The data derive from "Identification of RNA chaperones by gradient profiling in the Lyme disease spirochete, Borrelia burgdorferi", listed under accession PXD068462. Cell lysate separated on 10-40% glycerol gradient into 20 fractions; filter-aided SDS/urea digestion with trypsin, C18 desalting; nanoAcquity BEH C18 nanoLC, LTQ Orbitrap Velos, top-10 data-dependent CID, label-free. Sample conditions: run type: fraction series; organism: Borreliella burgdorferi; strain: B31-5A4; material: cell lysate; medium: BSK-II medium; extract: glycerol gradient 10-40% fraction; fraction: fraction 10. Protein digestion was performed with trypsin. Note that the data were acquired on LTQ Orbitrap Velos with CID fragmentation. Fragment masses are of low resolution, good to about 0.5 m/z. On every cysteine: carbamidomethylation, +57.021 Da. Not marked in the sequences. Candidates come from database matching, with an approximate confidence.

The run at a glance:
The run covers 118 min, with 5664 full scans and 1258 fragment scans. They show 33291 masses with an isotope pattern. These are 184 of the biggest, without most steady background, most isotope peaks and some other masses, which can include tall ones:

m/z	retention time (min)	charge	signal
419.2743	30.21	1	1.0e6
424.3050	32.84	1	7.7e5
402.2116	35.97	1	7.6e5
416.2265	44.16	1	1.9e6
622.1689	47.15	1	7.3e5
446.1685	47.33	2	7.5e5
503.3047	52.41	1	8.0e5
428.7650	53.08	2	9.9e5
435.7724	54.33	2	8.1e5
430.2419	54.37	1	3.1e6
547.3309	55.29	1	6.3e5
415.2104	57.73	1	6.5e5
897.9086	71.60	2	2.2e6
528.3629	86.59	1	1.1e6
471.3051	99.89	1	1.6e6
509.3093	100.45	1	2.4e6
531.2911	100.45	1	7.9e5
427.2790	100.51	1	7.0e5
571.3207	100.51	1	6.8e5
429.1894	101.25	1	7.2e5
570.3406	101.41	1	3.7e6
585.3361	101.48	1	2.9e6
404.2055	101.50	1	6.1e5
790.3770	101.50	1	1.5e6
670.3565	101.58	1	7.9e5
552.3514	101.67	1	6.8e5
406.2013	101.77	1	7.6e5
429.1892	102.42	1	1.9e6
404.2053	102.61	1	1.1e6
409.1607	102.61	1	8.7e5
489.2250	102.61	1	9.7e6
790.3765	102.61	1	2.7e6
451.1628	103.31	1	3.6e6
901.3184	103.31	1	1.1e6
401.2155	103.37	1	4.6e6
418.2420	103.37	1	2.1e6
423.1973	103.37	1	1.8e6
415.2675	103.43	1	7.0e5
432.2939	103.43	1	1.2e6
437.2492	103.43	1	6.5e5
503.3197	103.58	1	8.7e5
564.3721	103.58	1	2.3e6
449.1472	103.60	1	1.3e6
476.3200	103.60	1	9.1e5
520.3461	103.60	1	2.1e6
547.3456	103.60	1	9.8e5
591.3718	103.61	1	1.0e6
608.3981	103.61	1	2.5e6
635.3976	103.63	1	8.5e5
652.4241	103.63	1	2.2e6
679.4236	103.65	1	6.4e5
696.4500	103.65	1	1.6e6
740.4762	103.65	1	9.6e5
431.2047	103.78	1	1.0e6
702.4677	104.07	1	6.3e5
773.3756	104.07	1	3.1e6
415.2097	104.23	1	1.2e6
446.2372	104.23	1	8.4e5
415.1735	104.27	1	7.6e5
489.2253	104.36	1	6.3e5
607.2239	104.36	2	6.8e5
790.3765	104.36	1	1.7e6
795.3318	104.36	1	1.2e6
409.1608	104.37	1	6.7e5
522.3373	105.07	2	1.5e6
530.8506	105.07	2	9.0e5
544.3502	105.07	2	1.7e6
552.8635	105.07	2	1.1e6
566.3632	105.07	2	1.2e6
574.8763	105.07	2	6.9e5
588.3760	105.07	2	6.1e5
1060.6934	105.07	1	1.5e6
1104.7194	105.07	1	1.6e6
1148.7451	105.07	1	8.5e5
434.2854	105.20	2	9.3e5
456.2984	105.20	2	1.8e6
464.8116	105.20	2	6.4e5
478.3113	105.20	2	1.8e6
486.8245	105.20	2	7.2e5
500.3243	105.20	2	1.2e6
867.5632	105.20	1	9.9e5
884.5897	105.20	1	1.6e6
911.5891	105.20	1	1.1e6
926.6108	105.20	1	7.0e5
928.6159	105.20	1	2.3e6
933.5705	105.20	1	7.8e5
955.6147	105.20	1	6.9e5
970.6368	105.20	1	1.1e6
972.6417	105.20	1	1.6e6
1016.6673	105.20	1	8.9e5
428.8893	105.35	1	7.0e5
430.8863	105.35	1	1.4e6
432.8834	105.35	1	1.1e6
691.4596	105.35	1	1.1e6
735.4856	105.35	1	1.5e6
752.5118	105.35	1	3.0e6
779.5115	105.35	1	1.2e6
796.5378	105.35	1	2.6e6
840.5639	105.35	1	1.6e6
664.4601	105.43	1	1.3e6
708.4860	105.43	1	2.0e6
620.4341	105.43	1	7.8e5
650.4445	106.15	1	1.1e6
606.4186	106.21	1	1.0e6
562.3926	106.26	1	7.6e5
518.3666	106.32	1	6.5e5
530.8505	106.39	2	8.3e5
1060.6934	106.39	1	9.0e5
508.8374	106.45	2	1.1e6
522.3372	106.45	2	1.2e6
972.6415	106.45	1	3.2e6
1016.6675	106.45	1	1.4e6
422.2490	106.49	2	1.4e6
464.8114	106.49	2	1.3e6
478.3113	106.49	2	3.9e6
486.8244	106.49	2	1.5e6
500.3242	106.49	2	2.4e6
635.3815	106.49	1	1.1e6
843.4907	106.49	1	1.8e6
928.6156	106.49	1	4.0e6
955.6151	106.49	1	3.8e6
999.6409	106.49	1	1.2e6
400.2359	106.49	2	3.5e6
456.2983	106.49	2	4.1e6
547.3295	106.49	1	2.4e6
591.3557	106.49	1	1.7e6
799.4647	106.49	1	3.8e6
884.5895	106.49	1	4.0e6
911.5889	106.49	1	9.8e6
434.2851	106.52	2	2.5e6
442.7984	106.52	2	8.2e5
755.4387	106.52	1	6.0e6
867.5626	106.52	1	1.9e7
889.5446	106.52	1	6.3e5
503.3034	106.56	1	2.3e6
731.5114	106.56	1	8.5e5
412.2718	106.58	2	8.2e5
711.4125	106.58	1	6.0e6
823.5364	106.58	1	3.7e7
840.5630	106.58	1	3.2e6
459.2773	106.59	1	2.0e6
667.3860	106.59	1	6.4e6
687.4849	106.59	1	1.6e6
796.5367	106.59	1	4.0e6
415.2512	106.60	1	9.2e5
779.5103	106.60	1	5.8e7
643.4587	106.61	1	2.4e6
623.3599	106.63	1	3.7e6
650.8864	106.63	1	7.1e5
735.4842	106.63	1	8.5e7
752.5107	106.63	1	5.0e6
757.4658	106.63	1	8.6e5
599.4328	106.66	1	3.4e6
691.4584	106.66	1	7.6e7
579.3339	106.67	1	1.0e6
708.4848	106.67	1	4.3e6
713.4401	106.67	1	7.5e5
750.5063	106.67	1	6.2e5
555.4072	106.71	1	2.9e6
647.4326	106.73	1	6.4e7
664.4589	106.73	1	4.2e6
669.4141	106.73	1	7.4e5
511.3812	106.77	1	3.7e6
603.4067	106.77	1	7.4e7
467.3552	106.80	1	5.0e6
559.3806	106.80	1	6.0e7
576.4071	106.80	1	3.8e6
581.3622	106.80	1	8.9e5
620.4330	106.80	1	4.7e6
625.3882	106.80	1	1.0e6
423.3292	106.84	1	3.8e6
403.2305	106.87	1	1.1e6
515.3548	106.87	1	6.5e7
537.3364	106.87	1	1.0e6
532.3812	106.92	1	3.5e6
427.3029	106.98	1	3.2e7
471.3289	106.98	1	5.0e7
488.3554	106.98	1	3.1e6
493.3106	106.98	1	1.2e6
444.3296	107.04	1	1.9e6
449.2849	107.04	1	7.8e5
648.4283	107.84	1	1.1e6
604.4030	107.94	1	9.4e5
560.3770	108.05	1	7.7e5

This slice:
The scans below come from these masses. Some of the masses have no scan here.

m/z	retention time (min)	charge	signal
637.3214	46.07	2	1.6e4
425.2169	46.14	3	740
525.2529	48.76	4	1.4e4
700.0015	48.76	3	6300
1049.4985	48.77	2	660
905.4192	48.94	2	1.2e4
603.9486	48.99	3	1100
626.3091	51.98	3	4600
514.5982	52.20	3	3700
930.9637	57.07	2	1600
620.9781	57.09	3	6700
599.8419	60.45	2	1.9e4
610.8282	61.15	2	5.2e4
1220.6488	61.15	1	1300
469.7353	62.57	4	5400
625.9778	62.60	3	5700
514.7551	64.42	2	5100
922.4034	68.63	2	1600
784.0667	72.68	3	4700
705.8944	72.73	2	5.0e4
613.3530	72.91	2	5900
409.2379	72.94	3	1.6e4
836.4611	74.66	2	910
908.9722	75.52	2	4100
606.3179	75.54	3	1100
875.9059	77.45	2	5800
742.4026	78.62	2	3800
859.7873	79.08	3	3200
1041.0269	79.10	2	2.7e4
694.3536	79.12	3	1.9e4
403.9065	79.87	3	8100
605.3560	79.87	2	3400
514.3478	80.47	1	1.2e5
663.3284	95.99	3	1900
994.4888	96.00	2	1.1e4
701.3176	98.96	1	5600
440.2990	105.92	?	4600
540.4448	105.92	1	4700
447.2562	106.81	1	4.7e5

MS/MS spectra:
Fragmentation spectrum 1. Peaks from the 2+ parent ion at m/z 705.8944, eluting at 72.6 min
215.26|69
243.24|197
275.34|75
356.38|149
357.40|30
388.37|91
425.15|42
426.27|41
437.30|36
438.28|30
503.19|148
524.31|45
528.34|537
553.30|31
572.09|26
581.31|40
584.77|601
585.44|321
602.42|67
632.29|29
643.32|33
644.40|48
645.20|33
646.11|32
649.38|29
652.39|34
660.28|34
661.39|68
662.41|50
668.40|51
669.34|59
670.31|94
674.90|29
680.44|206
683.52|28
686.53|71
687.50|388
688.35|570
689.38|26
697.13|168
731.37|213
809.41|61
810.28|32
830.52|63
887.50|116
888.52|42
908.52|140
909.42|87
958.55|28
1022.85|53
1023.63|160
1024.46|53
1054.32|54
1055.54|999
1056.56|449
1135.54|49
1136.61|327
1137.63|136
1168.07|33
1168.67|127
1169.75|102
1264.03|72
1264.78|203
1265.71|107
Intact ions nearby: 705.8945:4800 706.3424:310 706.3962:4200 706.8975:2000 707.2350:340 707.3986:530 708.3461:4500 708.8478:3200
First choice: LELPAGVEVDIKQ
Conf.: very strong
Competing matches: none close
Peak identities: a2 215.26 | b2 243.24 | y2 275.34 | b3 356.38 | b3 isotope 357.40 | y3 388.37 | y4 503.19 | b5 524.31 | y10++ 528.34 | a6 553.30 | b6 581.31 | y11++ 584.77 | y5 602.42 | y12++ 649.38 | a7 652.39 | b7 680.44 | p-H2O++ 697.13 | y6 731.37 | b8 809.41 | b8 isotope 810.28 | y7 830.52 | y8 887.50 | y8 isotope 888.52 | b9 908.52 | b9 isotope 909.42 | y9 958.55 | b10 1023.63 | b10 isotope 1024.46 | y10 1055.54 | y10 isotope 1056.56 | b11 1136.61 | b11 isotope 1137.63 | y11 1168.67 | y11 isotope 1169.75 | b12 1264.78 | b12 isotope 1265.71

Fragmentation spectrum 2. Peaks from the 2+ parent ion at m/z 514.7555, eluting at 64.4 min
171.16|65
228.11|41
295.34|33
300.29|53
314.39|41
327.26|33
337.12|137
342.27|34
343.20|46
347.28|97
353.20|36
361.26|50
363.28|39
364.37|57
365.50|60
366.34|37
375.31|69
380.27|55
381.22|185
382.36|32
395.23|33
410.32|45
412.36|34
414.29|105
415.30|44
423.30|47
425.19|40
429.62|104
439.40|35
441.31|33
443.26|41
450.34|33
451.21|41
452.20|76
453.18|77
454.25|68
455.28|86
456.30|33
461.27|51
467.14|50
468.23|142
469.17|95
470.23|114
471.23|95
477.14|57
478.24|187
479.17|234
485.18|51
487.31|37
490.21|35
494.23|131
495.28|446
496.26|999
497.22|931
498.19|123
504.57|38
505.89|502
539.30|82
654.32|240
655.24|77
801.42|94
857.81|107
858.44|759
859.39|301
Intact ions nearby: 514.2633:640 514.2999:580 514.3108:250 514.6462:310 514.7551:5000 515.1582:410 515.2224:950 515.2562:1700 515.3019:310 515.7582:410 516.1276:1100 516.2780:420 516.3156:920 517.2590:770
First choice: GLGFDASSFK
Conf.: very strong
Competing matches: none close
Peak identities: b2 171.16 | b3 228.11 | a4 347.28 | y3-H2O 363.28 | b4 375.31 | y3 381.22 | y3 isotope 382.36 | y8++ 429.62 | y4-H2O 450.34 | y4-NH3 451.21 | y4 468.23 | b5 490.21 | p-H2O++ 505.89 | y5 539.30 | y6 654.32 | y6 isotope 655.24 | y7 801.42 | y8 858.44 | y8 isotope 859.39

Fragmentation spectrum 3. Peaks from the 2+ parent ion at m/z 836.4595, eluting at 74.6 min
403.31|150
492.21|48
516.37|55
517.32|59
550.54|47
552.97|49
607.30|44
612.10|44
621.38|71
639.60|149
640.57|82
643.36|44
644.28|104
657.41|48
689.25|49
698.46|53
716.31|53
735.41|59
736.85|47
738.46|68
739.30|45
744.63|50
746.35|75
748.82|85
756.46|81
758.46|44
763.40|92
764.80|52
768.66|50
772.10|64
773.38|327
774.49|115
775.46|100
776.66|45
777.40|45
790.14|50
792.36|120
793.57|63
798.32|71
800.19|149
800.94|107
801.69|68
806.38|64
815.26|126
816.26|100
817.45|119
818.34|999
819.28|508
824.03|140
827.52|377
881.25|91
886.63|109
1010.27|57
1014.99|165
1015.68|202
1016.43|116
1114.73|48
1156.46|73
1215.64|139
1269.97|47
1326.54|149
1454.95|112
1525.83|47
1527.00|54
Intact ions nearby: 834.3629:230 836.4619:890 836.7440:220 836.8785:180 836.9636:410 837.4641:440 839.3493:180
First choice: LTLETVEIEQLGQAK
Conf.: very strong
Competing matches: none close
Peak identities: y4 403.31 | y5 516.37 | y6 644.28 | b6 657.41 | y7-NH3 756.46 | a7 758.46 | y7 773.38 | y7 isotope 774.49 | p-H2O++ 827.52 | y8 886.63 | y9 1015.68 | y10 1114.73 | b10 1156.46 | y11 1215.64 | b12 or y12-H2O 1326.54 | b13 1454.95 | b14 1525.83 | b14 isotope 1527.00

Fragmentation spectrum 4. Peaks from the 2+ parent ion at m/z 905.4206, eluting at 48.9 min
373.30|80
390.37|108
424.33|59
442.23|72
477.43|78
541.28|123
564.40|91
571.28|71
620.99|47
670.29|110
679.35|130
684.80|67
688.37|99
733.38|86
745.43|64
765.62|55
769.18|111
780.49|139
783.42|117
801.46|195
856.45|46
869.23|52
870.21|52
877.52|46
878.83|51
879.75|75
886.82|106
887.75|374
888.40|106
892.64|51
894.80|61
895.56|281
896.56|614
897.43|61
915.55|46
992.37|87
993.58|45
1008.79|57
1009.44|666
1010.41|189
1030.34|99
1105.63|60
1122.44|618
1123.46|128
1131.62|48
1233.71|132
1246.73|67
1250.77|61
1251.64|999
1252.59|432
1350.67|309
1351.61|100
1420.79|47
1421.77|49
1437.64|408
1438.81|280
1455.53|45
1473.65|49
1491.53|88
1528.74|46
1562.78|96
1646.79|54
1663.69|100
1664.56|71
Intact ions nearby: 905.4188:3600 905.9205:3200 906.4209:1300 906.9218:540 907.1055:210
First choice: SGEVSVELNDTDSSAATK
Conf.: very strong
Competing matches: none close
Peak identities: b4 373.30 | y4 390.37 | b5-H2O 442.23 | y5 477.43 | b6-H2O 541.28 | y6 564.40 | b7-H2O 670.29 | y7 679.35 | b7 688.37 | y15++ 769.18 | y8 780.49 | b8-H2O 783.42 | b8 801.46 | y9-H2O 877.52 | y9 895.56 | p-H2O++ 896.56 | b9 915.55 | y10-NH3 992.37 | y10 1009.44 | y10 isotope 1010.41 | b10 1030.34 | y11-NH3 1105.63 | y11 1122.44 | y11 isotope 1123.46 | b11 1131.62 | y12-H2O 1233.71 | b12 1246.73 | y12 1251.64 | y12 isotope 1252.59 | y13 1350.67 | y13 isotope 1351.61 | y14 1437.64 | y14 isotope 1438.81 | b15-H2O 1473.65 | b15 1491.53 | b16 1562.78 | b17-NH3 1646.79 | b17 1663.69 | b17 isotope 1664.56

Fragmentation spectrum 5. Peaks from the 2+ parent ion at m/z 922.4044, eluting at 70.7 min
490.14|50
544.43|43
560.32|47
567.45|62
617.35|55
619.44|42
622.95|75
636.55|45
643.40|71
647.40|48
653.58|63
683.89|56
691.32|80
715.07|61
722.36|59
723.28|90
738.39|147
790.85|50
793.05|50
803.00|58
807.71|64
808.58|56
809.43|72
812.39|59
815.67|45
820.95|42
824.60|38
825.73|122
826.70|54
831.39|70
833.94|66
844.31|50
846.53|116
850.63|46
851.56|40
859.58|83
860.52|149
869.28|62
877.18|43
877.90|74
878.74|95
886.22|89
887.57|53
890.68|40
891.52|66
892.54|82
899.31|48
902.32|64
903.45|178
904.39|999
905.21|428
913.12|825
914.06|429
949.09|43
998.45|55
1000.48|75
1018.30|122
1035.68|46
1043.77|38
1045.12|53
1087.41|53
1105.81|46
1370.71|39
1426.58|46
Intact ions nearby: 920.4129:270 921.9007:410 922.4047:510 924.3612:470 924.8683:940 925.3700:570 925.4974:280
First choice: no confident match

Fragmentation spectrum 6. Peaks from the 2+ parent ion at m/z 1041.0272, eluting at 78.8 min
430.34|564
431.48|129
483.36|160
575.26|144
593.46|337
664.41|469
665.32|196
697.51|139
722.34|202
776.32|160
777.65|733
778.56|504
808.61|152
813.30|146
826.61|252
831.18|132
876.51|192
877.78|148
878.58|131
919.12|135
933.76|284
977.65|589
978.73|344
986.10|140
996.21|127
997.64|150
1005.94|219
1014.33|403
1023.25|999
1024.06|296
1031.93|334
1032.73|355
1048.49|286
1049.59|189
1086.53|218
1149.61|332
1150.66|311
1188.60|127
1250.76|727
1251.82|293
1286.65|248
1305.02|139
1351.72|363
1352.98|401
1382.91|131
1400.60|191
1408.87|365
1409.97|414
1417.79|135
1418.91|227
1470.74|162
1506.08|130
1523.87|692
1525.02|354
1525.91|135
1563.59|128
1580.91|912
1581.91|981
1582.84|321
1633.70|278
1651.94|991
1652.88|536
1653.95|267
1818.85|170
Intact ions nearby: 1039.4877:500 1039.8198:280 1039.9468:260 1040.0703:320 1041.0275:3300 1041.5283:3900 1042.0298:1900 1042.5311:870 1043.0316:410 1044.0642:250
First choice: TNDVAGDGTTTATVLAYAIAR
Conf.: very strong
Competing matches: none close
Peak identities: y4 430.34 | y4 isotope 431.48 | b5-H2O 483.36 | y5 593.46 | y6 664.41 | y6 isotope 665.32 | y7 777.65 | b9-H2O 813.30 | y17++ 826.61 | y8 876.51 | y19++ 933.76 | y9 977.65 | y9 isotope 978.73 | p-H2O++ 1031.93 | b12-H2O 1086.53 | y11 1149.61 | b13-NH3 1188.60 | y12 1250.76 | y12 isotope 1251.82 | b14-H2O 1286.65 | y13 1351.72 | y14 1408.87 | b15 1417.79 | b16-H2O 1470.74 | y15 1523.87 | y15 isotope 1525.02 | y16 1580.91 | y16 isotope 1581.91 | y17 1651.94 | y17 isotope 1652.88 | b19-NH3 1818.85

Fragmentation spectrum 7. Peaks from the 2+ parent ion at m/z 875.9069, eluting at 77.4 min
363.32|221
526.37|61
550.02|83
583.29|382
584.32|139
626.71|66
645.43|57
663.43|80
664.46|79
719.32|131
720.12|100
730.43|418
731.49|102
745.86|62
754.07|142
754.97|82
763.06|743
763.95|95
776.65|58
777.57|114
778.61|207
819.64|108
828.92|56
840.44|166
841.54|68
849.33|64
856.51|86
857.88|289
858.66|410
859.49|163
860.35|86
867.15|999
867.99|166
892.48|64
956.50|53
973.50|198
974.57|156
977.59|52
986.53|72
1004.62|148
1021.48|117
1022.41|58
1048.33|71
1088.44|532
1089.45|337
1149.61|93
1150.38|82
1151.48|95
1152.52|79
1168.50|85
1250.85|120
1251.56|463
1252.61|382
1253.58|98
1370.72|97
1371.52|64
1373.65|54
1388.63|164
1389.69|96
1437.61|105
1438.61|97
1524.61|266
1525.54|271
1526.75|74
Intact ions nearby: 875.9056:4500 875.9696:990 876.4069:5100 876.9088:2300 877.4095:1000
First choice: ILSWYDNEFGYSTR
Conf.: very strong
Competing matches: none close
Peak identities: y3 363.32 | y4 526.37 | y5 583.29 | y5 isotope 584.32 | b5-H2O 645.43 | b5 663.43 | y11++ 719.32 | y6 730.43 | y6 isotope 731.49 | y12++ 763.06 | b6 778.61 | y13++ 819.64 | y7 859.49 | y7 isotope 860.35 | p-H2O++ 867.15 | b7 892.48 | y8-NH3 956.50 | y8 973.50 | y8 isotope 974.57 | b8 1021.48 | b8 isotope 1022.41 | y9 1088.44 | y9 isotope 1089.45 | b9-NH3 1151.48 | b9-NH3 isotope 1152.52 | b9 1168.50 | y10 1251.56 | y10 isotope 1252.61 | b11-H2O 1370.72 | b11 1388.63 | b11 isotope 1389.69 | y11 1437.61 | y11 isotope 1438.61 | y12 1524.61 | y12 isotope 1525.54

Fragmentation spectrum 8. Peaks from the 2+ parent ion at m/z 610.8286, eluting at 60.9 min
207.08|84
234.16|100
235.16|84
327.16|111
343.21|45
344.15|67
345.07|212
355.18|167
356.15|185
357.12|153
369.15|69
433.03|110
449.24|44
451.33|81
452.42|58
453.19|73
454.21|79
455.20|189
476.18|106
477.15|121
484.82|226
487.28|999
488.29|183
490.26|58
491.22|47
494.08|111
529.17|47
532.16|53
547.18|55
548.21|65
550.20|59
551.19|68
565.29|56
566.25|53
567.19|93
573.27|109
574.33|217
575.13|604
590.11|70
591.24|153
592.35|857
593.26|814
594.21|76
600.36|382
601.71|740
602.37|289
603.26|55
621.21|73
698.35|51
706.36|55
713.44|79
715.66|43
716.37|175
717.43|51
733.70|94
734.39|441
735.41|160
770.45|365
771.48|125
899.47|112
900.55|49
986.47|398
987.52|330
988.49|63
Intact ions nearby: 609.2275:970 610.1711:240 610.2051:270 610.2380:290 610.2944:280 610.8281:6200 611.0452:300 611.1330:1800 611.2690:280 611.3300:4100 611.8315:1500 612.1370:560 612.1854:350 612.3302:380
First choice: YASEGLIPGVSK
Conf.: very strong
Competing matches: none close
Peak identities: a2 207.08 | y2 234.16 | y5 487.28 | y5 isotope 488.29 | b5-H2O 490.26 | y6 600.36 | p-H2O++ 601.71 | b6 621.21 | a7 706.36 | y7 713.44 | b7-H2O 716.37 | b7-H2O isotope 717.43 | b7 734.39 | b7 isotope 735.41 | y8 770.45 | y8 isotope 771.48 | y9 899.47 | y9 isotope 900.55 | y10 986.47

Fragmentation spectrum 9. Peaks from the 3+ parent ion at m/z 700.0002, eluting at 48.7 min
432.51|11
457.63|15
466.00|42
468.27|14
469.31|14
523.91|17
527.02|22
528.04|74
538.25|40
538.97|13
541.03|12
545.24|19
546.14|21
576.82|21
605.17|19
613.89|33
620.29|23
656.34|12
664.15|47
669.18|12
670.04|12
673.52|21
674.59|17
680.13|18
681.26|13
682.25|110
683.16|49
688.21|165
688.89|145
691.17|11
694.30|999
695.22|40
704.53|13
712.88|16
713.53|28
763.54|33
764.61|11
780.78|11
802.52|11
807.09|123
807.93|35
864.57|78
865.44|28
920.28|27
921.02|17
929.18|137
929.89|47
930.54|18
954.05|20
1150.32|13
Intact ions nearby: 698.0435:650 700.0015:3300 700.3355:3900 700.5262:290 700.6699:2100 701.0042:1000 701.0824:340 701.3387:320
First choice: QIEDSTSEYDKEKLQER
Conf.: very strong
Competing matches: none close
Peak identities: y7++ 466.00 | y5 673.52 | p-H2O+++ 694.30 | y12++ 763.54 | y13++ 807.09 | y14++ 864.57 | y15++ 929.18

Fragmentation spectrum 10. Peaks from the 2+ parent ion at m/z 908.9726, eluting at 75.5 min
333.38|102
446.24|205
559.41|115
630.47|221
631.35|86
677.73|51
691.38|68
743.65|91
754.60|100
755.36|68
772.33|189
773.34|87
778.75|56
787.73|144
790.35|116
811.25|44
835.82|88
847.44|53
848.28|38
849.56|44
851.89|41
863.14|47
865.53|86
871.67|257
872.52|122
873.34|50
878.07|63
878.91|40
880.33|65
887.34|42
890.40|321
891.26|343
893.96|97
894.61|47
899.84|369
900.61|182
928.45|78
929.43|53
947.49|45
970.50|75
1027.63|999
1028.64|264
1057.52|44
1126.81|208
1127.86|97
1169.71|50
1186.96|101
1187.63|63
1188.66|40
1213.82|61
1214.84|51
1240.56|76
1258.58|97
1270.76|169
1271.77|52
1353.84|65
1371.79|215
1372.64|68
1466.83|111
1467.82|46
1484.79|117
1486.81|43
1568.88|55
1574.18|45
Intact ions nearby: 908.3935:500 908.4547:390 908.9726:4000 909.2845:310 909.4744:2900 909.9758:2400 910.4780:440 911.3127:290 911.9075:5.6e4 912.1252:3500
First choice: NESDTGSVGVQIALITGR
Conf.: very strong
Competing matches: none close
Peak identities: y3 333.38 | b4 or y4 446.24 | y5 559.41 | y6 630.47 | y6 isotope 631.35 | b7 691.38 | y7 743.65 | b8-H2O 772.33 | y16++ 787.73 | b8 790.35 | b9 847.44 | y17++ 851.89 | y8 871.67 | y8 isotope 872.52 | p-H2O++ 899.84 | b10-H2O 928.45 | y9 970.50 | y10 1027.63 | y10 isotope 1028.64 | b11-NH3 1057.52 | y11 1126.81 | y11 isotope 1127.86 | b12-H2O 1169.71 | b12 1187.63 | b12 isotope 1188.66 | y12 1213.82 | y12 isotope 1214.84 | b13-H2O 1240.56 | b13 1258.58 | y13 1270.76 | y13 isotope 1271.77 | y14 1371.79 | y14 isotope 1372.64 | b15-H2O 1466.83 | b15 1484.79 | y15 1486.81 | b16-NH3 1568.88

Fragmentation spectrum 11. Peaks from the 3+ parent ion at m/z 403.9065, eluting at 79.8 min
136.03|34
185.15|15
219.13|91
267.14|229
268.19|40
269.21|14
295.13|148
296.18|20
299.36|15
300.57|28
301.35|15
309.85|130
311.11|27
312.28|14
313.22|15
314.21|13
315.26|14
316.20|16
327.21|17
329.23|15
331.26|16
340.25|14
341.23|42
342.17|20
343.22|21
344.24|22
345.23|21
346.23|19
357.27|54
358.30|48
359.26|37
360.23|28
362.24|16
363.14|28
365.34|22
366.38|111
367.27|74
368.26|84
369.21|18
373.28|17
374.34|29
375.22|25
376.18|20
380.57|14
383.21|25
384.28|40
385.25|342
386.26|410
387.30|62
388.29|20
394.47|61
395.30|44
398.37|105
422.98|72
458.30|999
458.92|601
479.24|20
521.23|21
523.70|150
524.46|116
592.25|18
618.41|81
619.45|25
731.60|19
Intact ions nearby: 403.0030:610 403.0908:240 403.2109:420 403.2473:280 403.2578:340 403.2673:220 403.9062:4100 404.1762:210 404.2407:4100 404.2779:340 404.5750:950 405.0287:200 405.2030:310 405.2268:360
First choice: YMALLPFVKK
Conf.: very strong
Competing matches: none close
Peak identities: a2 267.14 | b2 295.13 | y5++ 309.85 | y6++ 366.38 | y3 374.34 | y7++ 422.98 | y8++ 458.30 | b4 479.24 | y4 521.23 | y9++ or b9-H2O++ 523.70 | y5 618.41 | y5 isotope 619.45

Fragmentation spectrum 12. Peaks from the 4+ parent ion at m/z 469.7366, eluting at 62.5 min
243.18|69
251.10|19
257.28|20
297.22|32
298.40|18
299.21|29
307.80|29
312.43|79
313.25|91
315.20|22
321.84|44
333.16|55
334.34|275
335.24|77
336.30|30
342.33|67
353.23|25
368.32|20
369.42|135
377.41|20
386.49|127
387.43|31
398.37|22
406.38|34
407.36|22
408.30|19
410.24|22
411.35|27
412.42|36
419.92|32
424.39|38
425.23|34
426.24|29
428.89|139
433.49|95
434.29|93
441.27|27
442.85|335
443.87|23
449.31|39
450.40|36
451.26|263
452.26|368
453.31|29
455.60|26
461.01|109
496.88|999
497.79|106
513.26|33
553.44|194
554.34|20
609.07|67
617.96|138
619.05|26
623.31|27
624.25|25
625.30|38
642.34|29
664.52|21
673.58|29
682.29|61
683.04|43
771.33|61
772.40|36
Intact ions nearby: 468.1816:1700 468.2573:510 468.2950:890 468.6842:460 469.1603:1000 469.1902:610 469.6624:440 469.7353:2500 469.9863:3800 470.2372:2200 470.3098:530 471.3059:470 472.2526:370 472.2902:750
First choice: DGRAIEELGYYHPVEK
Conf.: strong
Competing matches: none close
Peak identities: y9+++ 369.42 | b7++ 386.49 | b8++ 442.85 | y8++ 496.88 | b5 513.26 | y9++ 553.44 | y10++ 617.96 | b6 642.34 | b7 771.33

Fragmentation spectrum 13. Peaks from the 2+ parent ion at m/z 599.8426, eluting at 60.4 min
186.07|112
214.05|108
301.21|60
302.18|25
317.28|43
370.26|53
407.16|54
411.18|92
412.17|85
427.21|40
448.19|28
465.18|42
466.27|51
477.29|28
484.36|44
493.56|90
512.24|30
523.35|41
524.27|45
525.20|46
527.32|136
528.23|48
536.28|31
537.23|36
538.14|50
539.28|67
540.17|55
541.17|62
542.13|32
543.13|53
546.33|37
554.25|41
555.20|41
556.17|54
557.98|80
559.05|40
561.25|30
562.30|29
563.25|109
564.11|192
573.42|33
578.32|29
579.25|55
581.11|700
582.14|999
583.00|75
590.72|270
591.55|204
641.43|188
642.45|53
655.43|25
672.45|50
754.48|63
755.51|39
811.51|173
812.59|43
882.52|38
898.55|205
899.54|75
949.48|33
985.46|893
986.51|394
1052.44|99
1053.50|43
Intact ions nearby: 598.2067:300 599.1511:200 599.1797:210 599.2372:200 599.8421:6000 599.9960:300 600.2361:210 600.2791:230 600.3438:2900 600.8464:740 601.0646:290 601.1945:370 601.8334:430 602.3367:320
First choice: NVSSGINPIGIK
Conf.: very strong
Competing matches: none close
Peak identities: a2 186.07 | b2 214.05 | b3 301.21 | y3 317.28 | b4-H2O 370.26 | b5-H2O 427.21 | y10++ 493.56 | y5 527.32 | y5 isotope 528.23 | b6-NH3 541.17 | p-H2O++ 590.72 | y6 641.43 | y6 isotope 642.45 | b7 672.45 | y7 754.48 | y7 isotope 755.51 | y8 811.51 | y8 isotope 812.59 | b9 882.52 | y9 898.55 | y9 isotope 899.54 | y10 985.46 | y10 isotope 986.51 | b11 1052.44 | b11 isotope 1053.50

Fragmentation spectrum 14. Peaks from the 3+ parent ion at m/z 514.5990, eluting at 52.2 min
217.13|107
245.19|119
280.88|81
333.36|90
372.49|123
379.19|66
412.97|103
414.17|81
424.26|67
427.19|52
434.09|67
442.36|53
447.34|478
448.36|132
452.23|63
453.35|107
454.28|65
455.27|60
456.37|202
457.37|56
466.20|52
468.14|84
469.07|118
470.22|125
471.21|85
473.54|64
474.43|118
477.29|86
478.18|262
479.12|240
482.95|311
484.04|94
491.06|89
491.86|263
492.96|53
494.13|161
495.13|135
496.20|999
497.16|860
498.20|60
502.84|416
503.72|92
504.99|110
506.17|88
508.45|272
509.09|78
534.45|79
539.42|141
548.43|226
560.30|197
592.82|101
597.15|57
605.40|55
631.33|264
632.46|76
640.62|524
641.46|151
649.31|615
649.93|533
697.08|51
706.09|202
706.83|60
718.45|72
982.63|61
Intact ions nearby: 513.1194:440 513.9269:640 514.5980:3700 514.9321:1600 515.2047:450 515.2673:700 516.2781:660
First choice: MIINHNTSAINASR
Conf.: very strong
Competing matches: none close
Peak identities: a2 217.13 | b2 245.19 | y5++ 280.88 | y3 333.36 | b7++ 412.97 | y4 447.34 | y4 isotope 448.36 | b8++ 456.37 | b9-H2O++ 482.95 | b9++ 491.86 | b10-H2O++ 539.42 | b10++ 548.43 | y5 560.30 | y11++ 592.82 | b11++ 605.40 | y6 631.33 | y6 isotope 632.46 | b12++ or y12-H2O++ 640.62 | y12++ 649.31 | y13++ 706.09 | y7 718.45 | b9 982.63

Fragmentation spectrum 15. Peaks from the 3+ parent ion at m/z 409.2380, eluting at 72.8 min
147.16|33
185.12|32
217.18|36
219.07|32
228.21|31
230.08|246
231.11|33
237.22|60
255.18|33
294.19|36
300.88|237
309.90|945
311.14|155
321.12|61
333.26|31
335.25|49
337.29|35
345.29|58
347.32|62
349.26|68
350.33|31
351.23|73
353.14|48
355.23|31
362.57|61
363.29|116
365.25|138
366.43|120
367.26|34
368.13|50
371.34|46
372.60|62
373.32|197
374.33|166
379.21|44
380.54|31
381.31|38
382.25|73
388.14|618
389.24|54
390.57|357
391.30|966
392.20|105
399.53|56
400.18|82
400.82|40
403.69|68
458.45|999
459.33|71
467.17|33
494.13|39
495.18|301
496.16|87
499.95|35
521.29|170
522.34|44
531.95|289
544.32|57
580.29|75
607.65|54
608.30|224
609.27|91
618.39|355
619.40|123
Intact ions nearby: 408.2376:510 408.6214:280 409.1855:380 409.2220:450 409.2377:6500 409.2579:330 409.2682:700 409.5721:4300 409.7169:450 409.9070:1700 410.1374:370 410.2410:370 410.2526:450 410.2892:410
Compared with scan 11, the neutral mass is about 15.99 Da heavier. Shared peaks include that scan's y4, y5, y5++ and y8++. Shifted by that mass: that scan's b4 to 495.18.
First choice: YM(+15.99)ALLPFVKK
Conf.: very strong
Competing matches: none close
Peak identities: y1 147.16 | y5++ 309.90 | y8++ 458.45 | b4 495.18 | b4 isotope 496.16 | y4 521.29 | y4 isotope 522.34 | y9++ 531.95 | b5 608.30 | b5 isotope 609.27 | y5 618.39 | y5 isotope 619.40

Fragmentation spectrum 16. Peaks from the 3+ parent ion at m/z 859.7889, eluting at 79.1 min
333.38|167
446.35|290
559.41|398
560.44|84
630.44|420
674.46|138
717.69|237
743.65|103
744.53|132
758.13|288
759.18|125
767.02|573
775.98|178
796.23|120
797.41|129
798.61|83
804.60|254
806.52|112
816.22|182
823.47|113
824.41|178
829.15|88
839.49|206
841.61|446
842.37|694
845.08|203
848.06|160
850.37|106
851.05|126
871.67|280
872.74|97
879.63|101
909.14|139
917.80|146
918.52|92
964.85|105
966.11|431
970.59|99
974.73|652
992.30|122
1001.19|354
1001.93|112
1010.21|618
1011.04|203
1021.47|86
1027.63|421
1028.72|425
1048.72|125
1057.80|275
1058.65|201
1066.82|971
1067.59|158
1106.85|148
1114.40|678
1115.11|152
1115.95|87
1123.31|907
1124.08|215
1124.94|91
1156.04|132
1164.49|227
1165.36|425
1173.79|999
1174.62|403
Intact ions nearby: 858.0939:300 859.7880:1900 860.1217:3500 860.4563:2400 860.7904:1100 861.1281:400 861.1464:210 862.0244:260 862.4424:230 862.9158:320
Against scan 10, the neutral mass is about 760.41 Da heavier. The peaks in common include scan 10's y3, y5, y6, y8, y9 and y10.
First choice: IVSEFGKNESDTGSVGVQIALITGR
Conf.: strong
Competing matches: none close
Peak identities: y3 333.38 | y4 446.35 | y5 559.41 | y5 isotope 560.44 | y6 630.44 | b15-H2O++ 767.02 | b15++ 775.98 | b16++ 804.60 | b17-H2O++ 845.08 | y8 871.67 | y8 isotope 872.74 | y18++ or b18-H2O++ 909.14 | y9 970.59 | b19++ 974.73 | b20++ 1010.21 | y10 1027.63 | b21++ 1066.82 | b22++ 1123.31 | b23++ 1173.79

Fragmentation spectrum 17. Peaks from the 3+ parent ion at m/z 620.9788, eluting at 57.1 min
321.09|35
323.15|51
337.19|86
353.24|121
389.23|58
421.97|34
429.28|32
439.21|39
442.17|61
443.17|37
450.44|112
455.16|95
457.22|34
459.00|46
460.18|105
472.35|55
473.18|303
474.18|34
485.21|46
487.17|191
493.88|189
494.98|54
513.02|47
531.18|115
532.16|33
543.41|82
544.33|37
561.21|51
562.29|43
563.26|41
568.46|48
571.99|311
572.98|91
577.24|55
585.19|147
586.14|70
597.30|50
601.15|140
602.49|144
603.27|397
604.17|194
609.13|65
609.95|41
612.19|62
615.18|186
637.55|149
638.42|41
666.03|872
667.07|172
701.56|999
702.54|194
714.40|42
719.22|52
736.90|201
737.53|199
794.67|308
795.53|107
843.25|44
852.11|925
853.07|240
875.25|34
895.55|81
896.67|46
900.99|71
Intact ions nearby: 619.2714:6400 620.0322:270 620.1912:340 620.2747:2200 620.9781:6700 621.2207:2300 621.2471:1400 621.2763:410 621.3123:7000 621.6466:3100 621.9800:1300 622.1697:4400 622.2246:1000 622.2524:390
First choice: ASDDAAGMGVSGKINAQIR
Conf.: very strong
Competing matches: none close
Peak identities: y8++ 450.44 | b5 460.18 | y4 487.17 | y9++ 493.88 | b6 531.18 | b6 isotope 532.16 | y10++ 543.41 | y11++ 571.99 | y5 601.15 | p-H2O+++ 615.18 | y12++ 637.55 | y13++ 666.03 | y14++ 701.56 | y6 714.40 | b8 719.22 | y15++ 736.90 | y16++ 794.67 | y17++ 852.11 | b10 875.25 | y18++ 895.55

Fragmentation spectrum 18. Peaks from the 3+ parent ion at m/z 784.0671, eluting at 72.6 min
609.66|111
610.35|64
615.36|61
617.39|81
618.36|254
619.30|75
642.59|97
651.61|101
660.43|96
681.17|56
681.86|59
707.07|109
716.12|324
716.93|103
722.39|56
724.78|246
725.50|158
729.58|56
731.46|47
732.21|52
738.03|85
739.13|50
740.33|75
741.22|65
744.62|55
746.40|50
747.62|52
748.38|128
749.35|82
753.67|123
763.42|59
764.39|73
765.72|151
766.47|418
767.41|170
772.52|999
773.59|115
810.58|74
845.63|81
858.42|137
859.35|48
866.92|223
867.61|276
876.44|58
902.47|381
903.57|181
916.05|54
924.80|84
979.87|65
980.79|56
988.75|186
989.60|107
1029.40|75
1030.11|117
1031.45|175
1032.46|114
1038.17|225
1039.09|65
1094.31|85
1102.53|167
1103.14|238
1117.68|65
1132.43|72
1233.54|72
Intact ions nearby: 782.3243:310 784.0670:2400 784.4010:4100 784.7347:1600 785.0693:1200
First choice: NTSKAINFIQTTEGNLNEVEK
Conf.: very strong
Competing matches: none close
Peak identities: b6 615.36 | y11++ 617.39 | y5 618.36 | y5 isotope 619.30 | b12++ 660.43 | b13-H2O++ 716.12 | b13++ 724.78 | y6 731.46 | y13++ 738.03 | b14++ 753.67 | b15++ 810.58 | y7 845.63 | b16++ 866.92 | b8 876.44 | y8 902.47 | y8 isotope 903.57 | b18++ 988.75 | y9 1031.45 | y9 isotope 1032.46 | b19++ 1038.17 | b20++ 1102.53 | b10 1117.68 | y10 1132.43 | y11 1233.54

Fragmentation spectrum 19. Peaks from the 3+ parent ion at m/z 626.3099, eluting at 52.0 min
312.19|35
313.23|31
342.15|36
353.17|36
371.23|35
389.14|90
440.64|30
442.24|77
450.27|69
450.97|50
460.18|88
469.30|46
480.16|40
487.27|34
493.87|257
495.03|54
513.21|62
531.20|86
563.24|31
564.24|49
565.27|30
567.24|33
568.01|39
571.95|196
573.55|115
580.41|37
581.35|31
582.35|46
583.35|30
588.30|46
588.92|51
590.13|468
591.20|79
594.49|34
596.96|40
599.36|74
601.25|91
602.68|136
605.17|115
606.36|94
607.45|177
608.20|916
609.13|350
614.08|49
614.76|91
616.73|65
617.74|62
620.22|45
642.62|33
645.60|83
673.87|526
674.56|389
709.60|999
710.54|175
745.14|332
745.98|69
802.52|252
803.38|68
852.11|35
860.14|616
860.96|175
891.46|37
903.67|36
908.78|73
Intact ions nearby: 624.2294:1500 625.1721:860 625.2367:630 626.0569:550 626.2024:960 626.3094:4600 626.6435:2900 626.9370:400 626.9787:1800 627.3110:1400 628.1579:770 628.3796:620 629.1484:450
Against scan 17, the neutral mass is about 15.99 Da heavier. Recurring here: that scan's b5, b6, y4, y5, y9++ and y11++. Moved by the same mass, divided by the ion's charge: that scan's b10 to 891.46, y12++ to 645.60, y13++ to 673.87, y14++ to 709.60, y15++ to 745.14.
First choice: ASDDAAGM(+15.99)GVSGKINAQIR
Conf.: very strong
Competing matches: none close
Peak identities: b4 389.14 | b5 460.18 | y4 487.27 | y9++ 493.87 | b6-H2O 513.21 | b6 531.20 | y11++ 571.95 | b7 588.30 | y5 601.25 | y18+++ 602.68 | y12++ 645.60 | y13++ 673.87 | y14++ 709.60 | y15++ 745.14 | y16++ 802.52 | y17++ 860.14 | b10 891.46

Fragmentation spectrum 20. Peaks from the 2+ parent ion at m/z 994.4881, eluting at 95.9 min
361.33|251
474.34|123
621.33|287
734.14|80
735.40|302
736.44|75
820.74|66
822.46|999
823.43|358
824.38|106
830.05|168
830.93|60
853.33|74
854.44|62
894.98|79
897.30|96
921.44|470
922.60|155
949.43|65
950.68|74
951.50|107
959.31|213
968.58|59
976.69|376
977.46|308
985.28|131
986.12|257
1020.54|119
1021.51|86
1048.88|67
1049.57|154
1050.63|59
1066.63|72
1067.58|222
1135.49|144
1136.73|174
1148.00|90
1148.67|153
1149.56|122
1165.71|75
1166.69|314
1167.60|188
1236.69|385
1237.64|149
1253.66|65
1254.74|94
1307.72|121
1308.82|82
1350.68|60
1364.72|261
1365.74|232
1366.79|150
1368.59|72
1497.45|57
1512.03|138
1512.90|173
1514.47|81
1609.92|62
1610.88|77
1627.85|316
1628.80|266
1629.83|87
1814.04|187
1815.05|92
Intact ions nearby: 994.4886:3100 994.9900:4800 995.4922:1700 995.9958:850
First choice: SLEFFGATDVVSNFIGER
Conf.: very strong
Competing matches: none close
Peak identities: y3 361.33 | y4 474.34 | y5 621.33 | y6 735.40 | y6 isotope 736.44 | y7 822.46 | y7 isotope 823.43 | y15++ 830.05 | b8 853.33 | y8 921.44 | y8 isotope 922.60 | b9 968.58 | y9 1020.54 | y9 isotope 1021.51 | b10-H2O 1049.57 | b10-H2O isotope 1050.63 | b10 1067.58 | y10 1135.49 | b11-H2O 1148.67 | b11-H2O isotope 1149.56 | b11 1166.69 | b11 isotope 1167.60 | y11 1236.69 | y11 isotope 1237.64 | b12 1253.66 | y12 1307.72 | y12 isotope 1308.82 | b13-NH3 1350.68 | y13 1364.72 | y13 isotope 1365.74 | b15-H2O 1609.92 | b15-NH3 1610.88 | b15 1627.85 | b15 isotope 1628.80 | b17 1814.04 | b17 isotope 1815.05

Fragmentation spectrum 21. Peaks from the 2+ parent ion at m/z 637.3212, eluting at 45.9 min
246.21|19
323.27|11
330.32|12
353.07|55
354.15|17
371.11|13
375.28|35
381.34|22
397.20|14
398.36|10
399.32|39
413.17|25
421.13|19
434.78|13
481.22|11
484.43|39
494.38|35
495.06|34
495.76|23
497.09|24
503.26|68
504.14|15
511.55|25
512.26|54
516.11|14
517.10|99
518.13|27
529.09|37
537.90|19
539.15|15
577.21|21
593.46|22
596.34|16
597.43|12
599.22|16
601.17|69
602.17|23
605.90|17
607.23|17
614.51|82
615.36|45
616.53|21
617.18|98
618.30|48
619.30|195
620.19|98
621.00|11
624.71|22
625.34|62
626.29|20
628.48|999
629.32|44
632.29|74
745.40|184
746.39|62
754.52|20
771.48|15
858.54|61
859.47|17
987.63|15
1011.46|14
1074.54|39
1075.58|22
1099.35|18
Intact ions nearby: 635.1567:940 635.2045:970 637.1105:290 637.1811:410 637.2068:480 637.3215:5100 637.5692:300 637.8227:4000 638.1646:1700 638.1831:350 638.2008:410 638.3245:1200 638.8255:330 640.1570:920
First choice: QASEIIEQEAR
Conf.: very strong
Competing matches: none close
Peak identities: y2 246.21 | y3 375.28 | y8++ 494.38 | y4 503.26 | y4 isotope 504.14 | b5-NH3 512.26 | b6-NH3 625.34 | b6-NH3 isotope 626.29 | p-H2O++ 628.48 | y5 632.29 | y6 745.40 | y6 isotope 746.39 | y7 858.54 | y7 isotope 859.47 | y9 1074.54 | y9 isotope 1075.58

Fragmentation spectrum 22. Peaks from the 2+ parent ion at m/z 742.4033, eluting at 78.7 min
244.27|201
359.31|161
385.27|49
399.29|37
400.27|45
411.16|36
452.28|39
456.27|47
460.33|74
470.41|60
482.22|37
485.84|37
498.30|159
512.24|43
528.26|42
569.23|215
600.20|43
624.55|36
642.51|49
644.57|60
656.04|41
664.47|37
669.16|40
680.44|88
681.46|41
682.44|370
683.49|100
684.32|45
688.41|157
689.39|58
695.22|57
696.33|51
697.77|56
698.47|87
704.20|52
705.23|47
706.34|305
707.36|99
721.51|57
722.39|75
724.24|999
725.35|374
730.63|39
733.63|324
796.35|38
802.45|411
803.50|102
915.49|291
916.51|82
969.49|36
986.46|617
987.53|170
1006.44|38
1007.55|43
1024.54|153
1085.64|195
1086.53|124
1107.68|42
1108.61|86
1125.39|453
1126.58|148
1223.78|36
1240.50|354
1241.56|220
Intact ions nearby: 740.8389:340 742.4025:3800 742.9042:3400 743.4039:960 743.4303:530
First choice: GIDIVAINDLTDPK
Conf.: very strong
Competing matches: none close
Peak identities: y2 244.27 | y3 359.31 | b4 399.29 | y4 460.33 | a5 470.41 | b5 498.30 | b6 569.23 | b7-H2O 664.47 | b7 682.44 | b7 isotope 683.49 | y6 688.41 | y6 isotope 689.39 | p-H2O++ 733.63 | b8 796.35 | y7 802.45 | y7 isotope 803.50 | y8 915.49 | y8 isotope 916.51 | y9-NH3 969.49 | y9 986.46 | y9 isotope 987.53 | b10-H2O 1006.44 | b10-NH3 1007.55 | b10 1024.54 | y10 1085.64 | y10 isotope 1086.53 | b11-H2O 1107.68 | b11-NH3 1108.61 | b11 1125.39 | b11 isotope 1126.58 | b12 1240.50 | b12 isotope 1241.56

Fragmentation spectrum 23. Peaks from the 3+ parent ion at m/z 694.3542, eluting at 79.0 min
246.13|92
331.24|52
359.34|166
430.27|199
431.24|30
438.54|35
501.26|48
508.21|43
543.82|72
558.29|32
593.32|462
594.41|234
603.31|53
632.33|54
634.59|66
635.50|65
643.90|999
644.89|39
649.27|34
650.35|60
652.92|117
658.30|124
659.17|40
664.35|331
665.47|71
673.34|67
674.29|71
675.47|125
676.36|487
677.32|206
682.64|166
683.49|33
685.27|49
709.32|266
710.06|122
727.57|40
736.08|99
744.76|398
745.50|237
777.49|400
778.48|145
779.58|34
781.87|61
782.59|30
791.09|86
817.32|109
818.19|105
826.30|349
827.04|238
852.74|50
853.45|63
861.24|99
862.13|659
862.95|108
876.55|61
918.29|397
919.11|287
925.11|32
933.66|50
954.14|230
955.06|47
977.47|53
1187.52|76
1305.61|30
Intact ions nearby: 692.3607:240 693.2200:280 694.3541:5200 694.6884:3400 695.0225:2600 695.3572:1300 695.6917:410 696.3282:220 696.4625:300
The same neutral mass as scan 6, in a different charge state and at about the same time. Shared peaks include scan 6's y4, y5, y6, y7, y8, y9 and y19++.
First choice: TNDVAGDGTTTATVLAYAIAR
Conf.: very strong
Competing matches: none close
Peak identities: y2 246.13 | b3 331.24 | y3 359.34 | y4 430.27 | y4 isotope 431.24 | b5 501.26 | b11-H2O++ 508.21 | b12-H2O++ 543.82 | b6 558.29 | y5 593.32 | y5 isotope 594.41 | b13++ 603.31 | b14-H2O++ 643.90 | b14++ 652.92 | y6 664.35 | y6 isotope 665.47 | b7 673.34 | y13++ 676.36 | b15++ 709.32 | b16-H2O++ 736.08 | b16++ 744.76 | y7 777.49 | y7 isotope 778.48 | y16++ 791.09 | b17-H2O++ or y17-H2O++ 817.32 | y17++ or b17++ 826.30 | b18++ 862.13 | y8 876.55 | b19++ 918.29 | y19++ 933.66 | b20++ 954.14 | y9 977.47 | b13-H2O 1187.52

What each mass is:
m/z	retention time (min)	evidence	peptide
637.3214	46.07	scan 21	QASEIIEQEAR
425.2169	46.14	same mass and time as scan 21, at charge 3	QASEIIEQEAR
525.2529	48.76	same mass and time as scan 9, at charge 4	QIEDSTSEYDKEKLQER
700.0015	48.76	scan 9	QIEDSTSEYDKEKLQER
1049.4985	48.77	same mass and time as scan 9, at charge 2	QIEDSTSEYDKEKLQER
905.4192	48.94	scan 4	SGEVSVELNDTDSSAATK
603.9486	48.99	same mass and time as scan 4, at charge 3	SGEVSVELNDTDSSAATK
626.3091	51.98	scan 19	ASDDAAGM(+15.99)GVSGKINAQIR
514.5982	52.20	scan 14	MIINHNTSAINASR
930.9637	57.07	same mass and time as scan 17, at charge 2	ASDDAAGMGVSGKINAQIR
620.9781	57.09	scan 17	ASDDAAGMGVSGKINAQIR
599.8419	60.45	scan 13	NVSSGINPIGIK
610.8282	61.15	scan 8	YASEGLIPGVSK
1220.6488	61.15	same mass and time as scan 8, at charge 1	YASEGLIPGVSK
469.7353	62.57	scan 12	DGRAIEELGYYHPVEK
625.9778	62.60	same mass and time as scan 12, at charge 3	DGRAIEELGYYHPVEK
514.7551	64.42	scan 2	GLGFDASSFK
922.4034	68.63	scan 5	not assigned
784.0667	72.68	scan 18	NTSKAINFIQTTEGNLNEVEK
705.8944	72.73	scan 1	LELPAGVEVDIKQ
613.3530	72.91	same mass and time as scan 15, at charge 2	YM(+15.99)ALLPFVKK
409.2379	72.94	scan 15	YM(+15.99)ALLPFVKK
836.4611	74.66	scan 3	LTLETVEIEQLGQAK
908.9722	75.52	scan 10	NESDTGSVGVQIALITGR
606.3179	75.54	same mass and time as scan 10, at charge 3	NESDTGSVGVQIALITGR
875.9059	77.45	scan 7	ILSWYDNEFGYSTR
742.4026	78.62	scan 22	GIDIVAINDLTDPK
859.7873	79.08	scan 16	IVSEFGKNESDTGSVGVQIALITGR
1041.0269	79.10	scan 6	TNDVAGDGTTTATVLAYAIAR
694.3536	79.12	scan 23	TNDVAGDGTTTATVLAYAIAR
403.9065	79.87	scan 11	YMALLPFVKK
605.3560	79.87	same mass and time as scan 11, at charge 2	YMALLPFVKK
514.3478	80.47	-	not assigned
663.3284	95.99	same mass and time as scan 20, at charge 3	SLEFFGATDVVSNFIGER
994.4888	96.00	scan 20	SLEFFGATDVVSNFIGER
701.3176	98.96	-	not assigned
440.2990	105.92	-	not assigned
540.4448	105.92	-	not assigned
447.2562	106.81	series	probably a PEG-type polymer or detergent, in a series 44.026 Da apart in neutral mass